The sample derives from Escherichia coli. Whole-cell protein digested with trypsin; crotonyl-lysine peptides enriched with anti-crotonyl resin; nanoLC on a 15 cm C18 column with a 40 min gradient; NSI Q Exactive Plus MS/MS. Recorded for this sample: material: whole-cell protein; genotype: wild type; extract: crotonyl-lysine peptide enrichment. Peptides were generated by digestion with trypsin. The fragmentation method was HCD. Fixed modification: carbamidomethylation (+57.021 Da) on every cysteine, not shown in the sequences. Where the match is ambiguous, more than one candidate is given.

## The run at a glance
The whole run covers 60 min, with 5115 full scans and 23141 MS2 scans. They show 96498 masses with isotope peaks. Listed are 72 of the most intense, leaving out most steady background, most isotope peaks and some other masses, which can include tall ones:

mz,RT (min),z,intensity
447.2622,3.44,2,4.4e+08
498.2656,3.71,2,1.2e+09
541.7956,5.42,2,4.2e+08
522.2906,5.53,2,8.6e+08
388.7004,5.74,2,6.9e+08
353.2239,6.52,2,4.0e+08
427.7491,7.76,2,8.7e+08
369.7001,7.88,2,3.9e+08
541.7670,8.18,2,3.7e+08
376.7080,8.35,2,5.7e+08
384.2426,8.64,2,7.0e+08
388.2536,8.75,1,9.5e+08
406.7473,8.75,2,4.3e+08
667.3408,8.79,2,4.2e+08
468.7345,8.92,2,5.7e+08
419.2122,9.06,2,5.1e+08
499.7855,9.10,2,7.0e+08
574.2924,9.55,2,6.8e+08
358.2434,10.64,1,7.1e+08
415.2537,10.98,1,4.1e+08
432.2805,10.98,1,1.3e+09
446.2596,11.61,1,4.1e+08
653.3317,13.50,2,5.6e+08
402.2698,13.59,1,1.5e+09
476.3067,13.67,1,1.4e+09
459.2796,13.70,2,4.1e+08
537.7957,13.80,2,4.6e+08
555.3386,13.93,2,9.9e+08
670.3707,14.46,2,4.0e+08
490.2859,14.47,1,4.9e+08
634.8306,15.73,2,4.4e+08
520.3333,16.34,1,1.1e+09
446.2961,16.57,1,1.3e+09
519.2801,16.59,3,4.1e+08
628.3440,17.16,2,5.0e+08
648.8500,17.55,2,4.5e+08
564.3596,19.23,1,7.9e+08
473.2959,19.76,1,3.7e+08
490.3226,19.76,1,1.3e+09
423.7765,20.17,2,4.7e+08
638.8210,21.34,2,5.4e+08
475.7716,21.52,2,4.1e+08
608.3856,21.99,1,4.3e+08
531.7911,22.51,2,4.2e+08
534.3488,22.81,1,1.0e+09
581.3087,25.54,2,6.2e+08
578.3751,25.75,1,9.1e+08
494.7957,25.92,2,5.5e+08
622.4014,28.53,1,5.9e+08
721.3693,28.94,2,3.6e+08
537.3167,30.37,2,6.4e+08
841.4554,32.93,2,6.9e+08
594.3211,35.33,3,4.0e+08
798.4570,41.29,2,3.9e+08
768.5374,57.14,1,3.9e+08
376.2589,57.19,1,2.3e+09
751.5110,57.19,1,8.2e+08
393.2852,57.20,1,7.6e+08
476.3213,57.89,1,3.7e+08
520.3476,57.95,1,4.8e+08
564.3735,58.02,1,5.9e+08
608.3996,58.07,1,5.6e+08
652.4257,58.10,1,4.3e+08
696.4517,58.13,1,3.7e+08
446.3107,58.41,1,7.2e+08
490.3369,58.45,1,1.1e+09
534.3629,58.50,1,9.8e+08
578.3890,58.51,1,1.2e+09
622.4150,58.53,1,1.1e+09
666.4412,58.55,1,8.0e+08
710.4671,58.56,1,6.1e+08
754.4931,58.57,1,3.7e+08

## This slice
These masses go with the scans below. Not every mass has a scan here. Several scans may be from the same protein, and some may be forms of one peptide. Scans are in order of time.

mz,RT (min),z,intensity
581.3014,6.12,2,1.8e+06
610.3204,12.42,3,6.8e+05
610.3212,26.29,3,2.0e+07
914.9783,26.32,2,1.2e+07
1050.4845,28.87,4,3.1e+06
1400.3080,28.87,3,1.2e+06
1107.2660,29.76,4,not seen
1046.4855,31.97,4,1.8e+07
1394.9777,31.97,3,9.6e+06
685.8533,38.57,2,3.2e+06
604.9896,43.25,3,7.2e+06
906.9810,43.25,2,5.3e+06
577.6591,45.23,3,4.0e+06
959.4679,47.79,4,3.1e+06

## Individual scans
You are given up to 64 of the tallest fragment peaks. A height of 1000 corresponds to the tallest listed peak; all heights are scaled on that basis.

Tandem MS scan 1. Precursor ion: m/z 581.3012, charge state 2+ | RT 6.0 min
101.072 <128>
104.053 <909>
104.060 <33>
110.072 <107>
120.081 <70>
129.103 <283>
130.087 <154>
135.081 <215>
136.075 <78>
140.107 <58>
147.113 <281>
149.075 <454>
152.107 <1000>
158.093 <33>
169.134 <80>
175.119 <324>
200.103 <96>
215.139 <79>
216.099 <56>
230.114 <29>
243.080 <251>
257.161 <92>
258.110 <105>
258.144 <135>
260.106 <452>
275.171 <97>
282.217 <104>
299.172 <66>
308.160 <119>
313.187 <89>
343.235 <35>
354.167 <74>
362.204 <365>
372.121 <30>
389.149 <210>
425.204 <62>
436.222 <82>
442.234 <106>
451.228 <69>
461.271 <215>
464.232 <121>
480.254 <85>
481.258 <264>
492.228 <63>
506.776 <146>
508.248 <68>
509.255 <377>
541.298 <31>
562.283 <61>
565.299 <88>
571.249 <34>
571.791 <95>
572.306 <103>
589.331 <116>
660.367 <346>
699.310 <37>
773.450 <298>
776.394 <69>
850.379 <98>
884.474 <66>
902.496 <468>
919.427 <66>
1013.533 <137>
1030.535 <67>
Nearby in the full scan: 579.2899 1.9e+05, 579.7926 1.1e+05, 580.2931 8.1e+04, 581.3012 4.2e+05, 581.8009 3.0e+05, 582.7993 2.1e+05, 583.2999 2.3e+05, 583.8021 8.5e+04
Identified fragments:
147.113 → y1 +K
275.171 → y2 +Q
362.204 → y3 +S
461.271 → y4 +V
589.331 → y5 +Q
660.367 → y6 +A
773.450 → y7 +L
902.496 → y8 +E
260.106 → b2 +MQ
389.149 → b3 +E
129.103 → y1-H2O
130.087 → y1-NH3
257.161 → y2-H2O
258.144 → y2-NH3
1013.533 → y9-NH3
506.776 → y9-H2O++
243.080 → b2-NH3
372.121 → b3-NH3
200.103 → internal-AQ
216.099 → internal-SQ
230.114 → internal-QE-CO
258.110 → internal-QE
299.172 → internal-AQV
313.187 → internal-LAQ
101.072 → imm(Q)
104.053 → imm(M)
Sequence: MQELAQVSQK (prob. 99%)

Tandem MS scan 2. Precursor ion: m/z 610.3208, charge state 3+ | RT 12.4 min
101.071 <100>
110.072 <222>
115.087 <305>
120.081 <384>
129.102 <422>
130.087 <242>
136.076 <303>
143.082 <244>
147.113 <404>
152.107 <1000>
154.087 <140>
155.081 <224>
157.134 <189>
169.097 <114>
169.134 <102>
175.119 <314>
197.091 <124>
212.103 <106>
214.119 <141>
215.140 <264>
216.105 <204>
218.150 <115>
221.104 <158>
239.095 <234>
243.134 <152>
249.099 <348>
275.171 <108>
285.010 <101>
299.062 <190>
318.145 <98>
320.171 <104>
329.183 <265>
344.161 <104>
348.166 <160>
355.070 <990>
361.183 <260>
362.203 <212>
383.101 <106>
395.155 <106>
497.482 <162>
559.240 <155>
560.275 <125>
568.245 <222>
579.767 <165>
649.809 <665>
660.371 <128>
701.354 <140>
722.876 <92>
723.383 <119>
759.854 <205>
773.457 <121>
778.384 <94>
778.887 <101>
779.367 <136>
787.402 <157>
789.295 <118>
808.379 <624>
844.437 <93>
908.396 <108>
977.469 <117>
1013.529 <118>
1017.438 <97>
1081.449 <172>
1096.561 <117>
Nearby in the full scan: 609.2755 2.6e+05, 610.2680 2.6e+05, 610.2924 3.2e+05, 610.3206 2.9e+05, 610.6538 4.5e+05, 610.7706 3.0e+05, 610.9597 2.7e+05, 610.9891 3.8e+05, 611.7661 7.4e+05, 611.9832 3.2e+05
Compared with scan 1, this peptide measures about 667.35 Da heavier. The peaks in common include scan 1's y1, y2, y3, y6 and y7.
Identified fragments:
147.113 → y1 +K
275.171 → y2 +Q
362.203 → y3 +S
660.371 → y6 +AQV
773.457 → y7 +L
722.876 → y12++
787.402 → y13++ +E
143.082 → b2 +AA
129.102 → y1-H2O
130.087 → y1-NH3
1013.529 → y9-NH3
778.384 → y13-H2O++
778.887 → y13-NH3++
115.087 → a2
101.071 → imm(Q)
723.383 → y12++ M+1
Sequence: AAIEAK[Crotonyl]M[Oxidation]QELAQVSQK (prob. 99%)

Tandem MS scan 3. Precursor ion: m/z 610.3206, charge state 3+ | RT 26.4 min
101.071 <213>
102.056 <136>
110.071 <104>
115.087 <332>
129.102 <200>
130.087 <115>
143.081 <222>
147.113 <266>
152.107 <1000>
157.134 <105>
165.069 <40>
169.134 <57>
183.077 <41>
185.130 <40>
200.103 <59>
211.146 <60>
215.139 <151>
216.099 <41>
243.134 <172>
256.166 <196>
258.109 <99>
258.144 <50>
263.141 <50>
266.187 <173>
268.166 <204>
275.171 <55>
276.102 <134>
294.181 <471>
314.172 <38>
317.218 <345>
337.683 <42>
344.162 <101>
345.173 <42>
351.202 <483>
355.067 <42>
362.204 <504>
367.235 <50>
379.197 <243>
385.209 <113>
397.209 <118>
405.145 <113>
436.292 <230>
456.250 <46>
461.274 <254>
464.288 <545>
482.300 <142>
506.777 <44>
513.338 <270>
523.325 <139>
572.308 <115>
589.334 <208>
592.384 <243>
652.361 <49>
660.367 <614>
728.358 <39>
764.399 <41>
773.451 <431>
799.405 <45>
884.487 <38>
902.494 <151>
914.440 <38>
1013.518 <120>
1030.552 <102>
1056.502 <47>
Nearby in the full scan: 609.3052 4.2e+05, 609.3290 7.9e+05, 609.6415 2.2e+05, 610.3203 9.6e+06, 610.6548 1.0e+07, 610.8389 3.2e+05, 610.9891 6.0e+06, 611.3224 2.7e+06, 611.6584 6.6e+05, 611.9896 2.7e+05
Same precursor as scan 2, but 14 min later. Shared peaks include that scan's b2, y1, y2, y3, y6 and y7.
Identified fragments:
147.113 → y1 +K
275.171 → y2 +Q
362.204 → y3 +S
461.274 → y4 +V
589.334 → y5 +Q
660.367 → y6 +A
773.451 → y7 +L
902.494 → y8 +E
1030.552 → y9 +Q
143.081 → b2 +AA
256.166 → b3 +I
385.209 → b4 +E
456.250 → b5 +A
652.361 → b6 +K[Crotonyl]
799.405 → b7 +M[Oxidation]
1056.502 → b9 +QE
129.102 → y1-H2O
130.087 → y1-NH3
258.144 → y2-NH3
345.173 → y3-NH3
572.308 → y5-NH3
884.487 → y8-H2O
1013.518 → y9-NH3
506.777 → y9-H2O++
115.087 → a2
314.172 → internal-AIE
379.197 → internal-EAK[Crotonyl]-H2O
397.209 → internal-EAK[Crotonyl]
405.145 → internal-M[Oxidation]QE
101.071 → imm(Q)
102.056 → imm(E)
Sequence: AAIEAK[Crotonyl]M[Oxidation]QELAQVSQK (prob. 99%)

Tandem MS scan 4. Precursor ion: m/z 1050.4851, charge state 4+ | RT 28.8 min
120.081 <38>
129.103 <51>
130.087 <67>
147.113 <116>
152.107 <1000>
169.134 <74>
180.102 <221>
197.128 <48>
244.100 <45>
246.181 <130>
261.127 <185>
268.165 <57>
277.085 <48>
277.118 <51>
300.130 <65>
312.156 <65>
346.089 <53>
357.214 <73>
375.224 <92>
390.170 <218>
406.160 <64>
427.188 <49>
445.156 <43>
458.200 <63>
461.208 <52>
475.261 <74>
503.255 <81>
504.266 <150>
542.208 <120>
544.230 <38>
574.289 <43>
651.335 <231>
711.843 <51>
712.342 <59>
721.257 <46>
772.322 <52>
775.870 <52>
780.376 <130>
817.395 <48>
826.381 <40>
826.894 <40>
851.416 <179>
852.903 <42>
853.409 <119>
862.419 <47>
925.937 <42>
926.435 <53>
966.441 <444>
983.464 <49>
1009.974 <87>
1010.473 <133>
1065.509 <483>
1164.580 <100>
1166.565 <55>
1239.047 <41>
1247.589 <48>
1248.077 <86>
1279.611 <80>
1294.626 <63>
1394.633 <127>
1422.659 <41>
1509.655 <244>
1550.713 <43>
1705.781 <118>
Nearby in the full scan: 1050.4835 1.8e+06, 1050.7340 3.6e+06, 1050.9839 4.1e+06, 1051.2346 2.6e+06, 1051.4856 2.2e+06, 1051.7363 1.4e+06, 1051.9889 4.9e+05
Identified fragments:
147.113 → y1 +K
246.181 → y2 +V
375.224 → y3 +E
504.266 → y4 +E
651.335 → y5 +F
780.376 → y6 +E
851.416 → y7 +A
966.441 → y8 +D
1065.509 → y9 +V
1164.580 → y10 +V
1279.611 → y11 +D
1394.633 → y12 +D
1509.655 → y13 +D
1705.781 → y14 +K[Crotonyl]
1239.047 → y23++
261.127 → b2 +LM[Oxidation]
390.170 → b3 +E
503.255 → b4 +I
574.289 → b5 +A
1166.565 → b10
1294.626 → b11 +Q
1422.659 → b12 +Q
711.843 → b12++
775.870 → b13++ +Q
925.937 → b17++
983.464 → b18++ +D
1247.589 → b24++
129.103 → y1-H2O
130.087 → y1-NH3
357.214 → y3-H2O
197.128 → b2-CH4SO
817.395 → b14-H2O++
852.903 → b15-H2O++
1009.974 → b19-H2O++
1010.473 → b19-NH3++
475.261 → a4
268.165 → internal-AK[Crotonyl]
277.085 → internal-M[Oxidation]E
277.118 → internal-EF
300.130 → internal-ANN
312.156 → internal-K[Crotonyl]D
346.089 → internal-DDD
406.160 → internal-EFE
445.156 → internal-DDDV
461.208 → internal-M[Oxidation]EIA
542.208 → internal-K[Crotonyl]DDD
120.081 → imm(F)
712.342 → b12++ M+1
926.435 → b17++ M+1
Sequence: LM[Oxidation]EIAQQQHAQQQTAGADASANNAK[Crotonyl]DDDVVDAEFEEVK (prob. 99%)

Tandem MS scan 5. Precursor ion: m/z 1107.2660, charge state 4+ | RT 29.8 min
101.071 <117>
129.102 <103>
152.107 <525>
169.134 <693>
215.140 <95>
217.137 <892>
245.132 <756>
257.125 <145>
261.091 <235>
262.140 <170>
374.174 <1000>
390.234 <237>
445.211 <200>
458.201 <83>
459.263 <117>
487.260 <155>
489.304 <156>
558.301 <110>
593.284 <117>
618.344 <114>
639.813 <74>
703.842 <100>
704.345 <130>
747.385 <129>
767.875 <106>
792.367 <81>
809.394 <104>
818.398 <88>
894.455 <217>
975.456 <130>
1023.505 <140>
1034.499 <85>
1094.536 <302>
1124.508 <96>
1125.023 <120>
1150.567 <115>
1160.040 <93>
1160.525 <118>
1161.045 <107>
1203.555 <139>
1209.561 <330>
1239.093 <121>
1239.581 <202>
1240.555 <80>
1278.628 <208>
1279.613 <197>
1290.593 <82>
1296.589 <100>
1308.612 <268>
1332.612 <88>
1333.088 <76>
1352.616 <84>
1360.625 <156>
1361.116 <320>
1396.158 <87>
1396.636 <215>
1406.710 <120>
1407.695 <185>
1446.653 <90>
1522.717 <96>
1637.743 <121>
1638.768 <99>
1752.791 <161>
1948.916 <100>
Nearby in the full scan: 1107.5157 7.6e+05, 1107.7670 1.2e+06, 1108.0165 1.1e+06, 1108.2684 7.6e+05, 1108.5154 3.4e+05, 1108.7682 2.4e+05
Identified fragments:
262.140 → y2 +DK
390.234 → y3 +K
489.304 → y4 +V
618.344 → y5 +E
747.385 → y6 +E
894.455 → y7 +F
1023.505 → y8 +E
1094.536 → y9 +A
1209.561 → y10 +D
1308.612 → y11 +V
1407.695 → y12 +V
704.345 → y12++
1522.717 → y13 +D
1637.743 → y14 +D
1752.791 → y15 +D
1948.916 → y16 +K[Crotonyl]
1124.508 → y19++ +NNA
1160.040 → y20++ +A
1203.555 → y21++ +S
1239.093 → y22++ +A
1296.589 → y23++ +D
1360.625 → y25++ +GA
1396.158 → y26++ +A
1446.653 → y27++ +T
1638.768 → y30++ +QQQ
245.132 → b2 +LM
374.174 → b3 +E
487.260 → b4 +I
558.301 → b5 +A
1150.567 → b10
1278.628 → b11 +Q
639.813 → b11++
1406.710 → b12 +Q
703.842 → b12++
767.875 → b13++ +Q
818.398 → b14++ +T
975.456 → b18++
1239.581 → b24++
129.102 → y1-H2O
809.394 → b14-H2O++
217.137 → a2
459.263 → a4
257.125 → internal-QQ
261.091 → internal-ME
445.211 → internal-MEIA
101.071 → imm(Q)
1361.116 → y25++ M+1
Sequence: LMEIAQQQHAQQQTAGADASANNAK[Crotonyl]DDDVVDAEFEEVKDK (prob. 99%)

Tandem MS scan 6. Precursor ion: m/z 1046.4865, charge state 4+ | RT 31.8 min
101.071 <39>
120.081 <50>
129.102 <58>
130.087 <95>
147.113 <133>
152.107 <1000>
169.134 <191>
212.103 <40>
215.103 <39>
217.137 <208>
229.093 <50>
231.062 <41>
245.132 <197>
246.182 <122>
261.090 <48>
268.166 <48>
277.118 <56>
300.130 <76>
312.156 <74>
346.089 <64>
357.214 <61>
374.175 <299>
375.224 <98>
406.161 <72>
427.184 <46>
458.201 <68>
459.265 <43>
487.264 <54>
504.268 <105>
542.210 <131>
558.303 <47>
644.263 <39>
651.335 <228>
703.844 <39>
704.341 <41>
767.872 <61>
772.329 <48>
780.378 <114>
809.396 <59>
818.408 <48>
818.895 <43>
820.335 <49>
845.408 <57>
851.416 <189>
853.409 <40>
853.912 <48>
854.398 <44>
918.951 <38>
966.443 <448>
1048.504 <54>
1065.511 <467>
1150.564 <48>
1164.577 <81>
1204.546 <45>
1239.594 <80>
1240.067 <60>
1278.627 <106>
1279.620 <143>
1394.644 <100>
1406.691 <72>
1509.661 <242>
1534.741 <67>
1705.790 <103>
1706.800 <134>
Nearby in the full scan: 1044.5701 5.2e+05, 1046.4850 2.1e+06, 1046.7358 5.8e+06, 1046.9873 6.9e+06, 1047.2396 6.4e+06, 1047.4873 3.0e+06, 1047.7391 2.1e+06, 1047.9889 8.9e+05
Compared with scan 4, this peptide measures about 15.99 Da lighter. Recurring here: scan 4's y7, y8, y9, y10, y11, y12, y13 and y14. Shifted by that mass: that scan's b2 to 245.132, b3 to 374.175, b4 to 487.264, b5 to 558.303, b10 to 1150.564.
Identified fragments:
147.113 → y1 +K
246.182 → y2 +V
375.224 → y3 +E
504.268 → y4 +E
651.335 → y5 +F
780.378 → y6 +E
851.416 → y7 +A
966.443 → y8 +D
1065.511 → y9 +V
1164.577 → y10 +V
1279.620 → y11 +D
1394.644 → y12 +D
1509.661 → y13 +D
1705.790 → y14 +K[Crotonyl]
245.132 → b2 +LM
374.175 → b3 +E
487.264 → b4 +I
558.303 → b5 +A
1150.564 → b10
1278.627 → b11 +Q
1406.691 → b12 +Q
703.844 → b12++
1534.741 → b13 +Q
767.872 → b13++
818.408 → b14++ +T
853.912 → b15++ +A
1239.594 → b24++
129.102 → y1-H2O
130.087 → y1-NH3
357.214 → y3-H2O
809.396 → b14-H2O++
845.408 → b15-NH3++
217.137 → a2
459.265 → a4
215.103 → internal-DV
229.093 → internal-NN
231.062 → internal-DD
261.090 → internal-ME
268.166 → internal-AK[Crotonyl]
277.118 → internal-EF
300.130 → internal-ANN
312.156 → internal-K[Crotonyl]D
346.089 → internal-DDD
406.161 → internal-EFE
427.184 → internal-K[Crotonyl]DD
542.210 → internal-K[Crotonyl]DDD
101.071 → imm(Q)
120.081 → imm(F)
704.341 → b12++ M+1
1706.800 → y14 M+1
Sequence: LMEIAQQQHAQQQTAGADASANNAK[Crotonyl]DDDVVDAEFEEVK (prob. 99%)

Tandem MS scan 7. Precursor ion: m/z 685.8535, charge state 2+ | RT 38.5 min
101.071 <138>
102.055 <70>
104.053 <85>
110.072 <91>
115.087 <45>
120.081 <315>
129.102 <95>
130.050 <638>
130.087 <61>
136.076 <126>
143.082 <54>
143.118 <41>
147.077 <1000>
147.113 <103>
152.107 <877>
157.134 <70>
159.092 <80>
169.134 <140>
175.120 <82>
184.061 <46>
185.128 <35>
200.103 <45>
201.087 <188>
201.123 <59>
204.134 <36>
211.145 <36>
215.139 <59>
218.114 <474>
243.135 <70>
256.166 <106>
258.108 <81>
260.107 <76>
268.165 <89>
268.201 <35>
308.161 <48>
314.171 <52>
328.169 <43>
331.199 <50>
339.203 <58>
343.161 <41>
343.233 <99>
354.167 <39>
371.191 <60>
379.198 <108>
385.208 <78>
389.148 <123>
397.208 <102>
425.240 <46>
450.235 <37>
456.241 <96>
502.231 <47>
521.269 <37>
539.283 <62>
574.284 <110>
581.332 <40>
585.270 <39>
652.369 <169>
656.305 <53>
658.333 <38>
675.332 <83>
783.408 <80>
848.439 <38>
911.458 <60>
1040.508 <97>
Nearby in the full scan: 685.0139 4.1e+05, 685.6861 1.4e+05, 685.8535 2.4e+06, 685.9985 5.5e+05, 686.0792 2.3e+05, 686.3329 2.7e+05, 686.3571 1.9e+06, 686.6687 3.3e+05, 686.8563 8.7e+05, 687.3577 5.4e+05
Relative to scan 3, the neutral mass is about 458.25 Da lighter. Recurring here: scan 3's b2, b3, b4, b5 and b6.
Identified fragments:
147.077 → y1 +Q
218.114 → y2 +A
331.199 → y3 +L
143.082 → b2 +AA
256.166 → b3 +I
385.208 → b4 +E
456.241 → b5 +A
652.369 → b6 +K[Crotonyl]
783.408 → b7 +M
911.458 → b8 +Q
1040.508 → b9 +E
130.050 → y1-NH3
200.103 → y2-H2O
201.087 → y2-NH3
314.171 → y3-NH3
115.087 → a2
157.134 → internal-AI-CO
185.128 → internal-AI
215.139 → internal-IE-CO
243.135 → internal-IE
258.108 → internal-QE
260.107 → internal-MQ
268.165 → internal-AK[Crotonyl]
328.169 → internal-K[Crotonyl]M
371.191 → internal-QEL
379.198 → internal-EAK[Crotonyl]-H2O
389.148 → internal-MQE
397.208 → internal-EAK[Crotonyl]
502.231 → internal-MQEL
585.270 → internal-K[Crotonyl]MQE
101.071 → imm(Q)
102.055 → imm(E)
104.053 → imm(M)
Sequence: AAIEAK[Crotonyl]MQELAQ (prob. 90%)

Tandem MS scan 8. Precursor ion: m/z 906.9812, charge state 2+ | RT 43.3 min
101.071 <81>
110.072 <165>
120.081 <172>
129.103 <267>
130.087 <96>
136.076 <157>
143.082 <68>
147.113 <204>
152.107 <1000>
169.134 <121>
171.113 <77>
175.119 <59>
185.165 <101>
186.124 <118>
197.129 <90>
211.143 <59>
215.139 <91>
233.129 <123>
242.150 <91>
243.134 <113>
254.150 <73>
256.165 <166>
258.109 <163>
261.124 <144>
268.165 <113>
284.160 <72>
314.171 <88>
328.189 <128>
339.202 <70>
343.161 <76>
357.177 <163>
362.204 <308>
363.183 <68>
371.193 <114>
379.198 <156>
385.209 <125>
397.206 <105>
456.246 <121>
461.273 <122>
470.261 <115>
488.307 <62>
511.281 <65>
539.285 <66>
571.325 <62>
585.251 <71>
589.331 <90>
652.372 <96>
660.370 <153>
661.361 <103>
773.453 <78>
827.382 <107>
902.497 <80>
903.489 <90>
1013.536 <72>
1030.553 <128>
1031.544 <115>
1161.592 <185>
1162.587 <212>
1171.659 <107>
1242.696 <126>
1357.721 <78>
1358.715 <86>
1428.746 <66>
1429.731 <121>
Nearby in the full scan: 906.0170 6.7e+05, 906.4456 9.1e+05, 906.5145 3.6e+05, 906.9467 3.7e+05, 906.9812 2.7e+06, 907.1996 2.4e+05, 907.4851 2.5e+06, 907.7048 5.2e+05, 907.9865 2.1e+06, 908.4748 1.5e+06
Relative to scan 3, this peptide measures about 15.99 Da lighter. The peaks in common include that scan's y1, y3, y4, y5, y6, y7, y8 and y9.
Identified fragments:
147.113 → y1 +K
362.204 → y3 +SQ
461.273 → y4 +V
589.331 → y5 +Q
660.370 → y6 +A
773.453 → y7 +L
902.497 → y8 +E
1030.553 → y9 +Q
1161.592 → y10 +M
1357.721 → y11 +K[Crotonyl]
1428.746 → y12 +A
143.082 → b2 +AA
256.165 → b3 +I
385.209 → b4 +E
456.246 → b5 +A
652.372 → b6 +K[Crotonyl]
129.103 → y1-H2O
130.087 → y1-NH3
571.325 → y5-H2O
1013.536 → y9-NH3
314.171 → internal-AIE
371.193 → internal-QEL
379.198 → internal-EAK[Crotonyl]-H2O
397.206 → internal-EAK[Crotonyl]
101.071 → imm(Q)
1162.587 → y10 M+1
1358.715 → y11 M+1
Sequence: AAIEAK[Crotonyl]MQELAQVSQK (prob. 99%)

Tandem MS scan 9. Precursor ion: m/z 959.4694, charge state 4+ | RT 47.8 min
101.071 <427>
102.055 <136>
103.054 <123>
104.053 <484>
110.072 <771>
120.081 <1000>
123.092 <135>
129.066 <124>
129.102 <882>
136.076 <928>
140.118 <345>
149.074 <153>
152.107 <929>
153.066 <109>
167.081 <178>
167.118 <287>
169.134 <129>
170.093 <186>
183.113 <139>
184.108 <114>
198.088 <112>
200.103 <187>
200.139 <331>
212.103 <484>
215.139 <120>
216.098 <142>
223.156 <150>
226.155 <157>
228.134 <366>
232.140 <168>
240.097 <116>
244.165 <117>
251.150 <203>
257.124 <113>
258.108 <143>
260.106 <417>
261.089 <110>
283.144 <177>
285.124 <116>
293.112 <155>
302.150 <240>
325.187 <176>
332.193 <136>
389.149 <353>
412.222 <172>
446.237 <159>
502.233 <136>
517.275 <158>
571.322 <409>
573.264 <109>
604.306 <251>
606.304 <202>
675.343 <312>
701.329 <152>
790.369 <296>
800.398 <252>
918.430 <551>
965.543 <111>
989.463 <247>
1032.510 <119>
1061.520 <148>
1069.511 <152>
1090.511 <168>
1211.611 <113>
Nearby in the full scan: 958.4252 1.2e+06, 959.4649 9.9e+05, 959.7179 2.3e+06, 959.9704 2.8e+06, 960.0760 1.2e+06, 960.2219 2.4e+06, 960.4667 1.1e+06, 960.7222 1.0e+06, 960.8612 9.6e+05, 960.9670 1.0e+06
Identified fragments:
332.193 → y3 +NAK
446.237 → y4 +N
517.275 → y5 +A
604.306 → y6 +S
675.343 → y7 +A
790.369 → y8 +D
918.430 → y10 +GA
989.463 → y11 +A
1090.511 → y12 +T
1069.511 → y21++
260.106 → b2 +MQ
389.149 → b3 +E
502.233 → b4 +L
701.329 → b6 +AQ
800.398 → b7 +V
1211.611 → b10 +SQK[Crotonyl]
606.304 → b10++
129.102 → y1-H2O
200.139 → y2-H2O
200.103 → internal-AGA
258.108 → internal-ADA
412.222 → internal-SQK[Crotonyl]
101.071 → imm(Q)
102.055 → imm(E)
104.053 → imm(M)
110.072 → imm(H)
Sequence: MQELAQVSQK[Crotonyl]LMEIAQQQHAQQQTAGADASANNAK (prob. 99%)

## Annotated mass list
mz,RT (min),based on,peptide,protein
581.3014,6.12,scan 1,MQELAQVSQK,dnaK
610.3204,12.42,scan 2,AAIEAK[Crotonyl]M[Oxidation]QELAQVSQK,dnaK
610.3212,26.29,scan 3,AAIEAK[Crotonyl]M[Oxidation]QELAQVSQK,dnaK
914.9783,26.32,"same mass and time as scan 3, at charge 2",AAIEAK[Crotonyl]M[Oxidation]QELAQVSQK,dnaK
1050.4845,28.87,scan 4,LM[Oxidation]EIAQQQHAQQQTAGADASANNAK[Crotonyl]DDDVVDAEFEEVK,dnaK
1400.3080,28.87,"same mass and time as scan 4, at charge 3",LM[Oxidation]EIAQQQHAQQQTAGADASANNAK[Crotonyl]DDDVVDAEFEEVK,dnaK
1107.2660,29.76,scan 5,LMEIAQQQHAQQQTAGADASANNAK[Crotonyl]DDDVVDAEFEEVKDK,dnaK
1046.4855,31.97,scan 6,LMEIAQQQHAQQQTAGADASANNAK[Crotonyl]DDDVVDAEFEEVK,dnaK
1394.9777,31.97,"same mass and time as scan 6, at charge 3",LMEIAQQQHAQQQTAGADASANNAK[Crotonyl]DDDVVDAEFEEVK,dnaK
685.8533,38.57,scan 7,AAIEAK[Crotonyl]MQELAQ,dnaK
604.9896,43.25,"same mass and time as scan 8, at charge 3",AAIEAK[Crotonyl]MQELAQVSQK,dnaK
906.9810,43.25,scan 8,AAIEAK[Crotonyl]MQELAQVSQK,dnaK
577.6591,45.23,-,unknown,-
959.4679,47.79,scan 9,MQELAQVSQK[Crotonyl]LMEIAQQQHAQQQTAGADASANNAK,dnaK

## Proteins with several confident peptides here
- Scans 1, 2, 3, 4, 5, 6, 7, 8 and 9: 6 peptides of Chaperone protein DnaK (dnaK, P0A6Z0). These scans cover residues 582-637 of its 638 residues.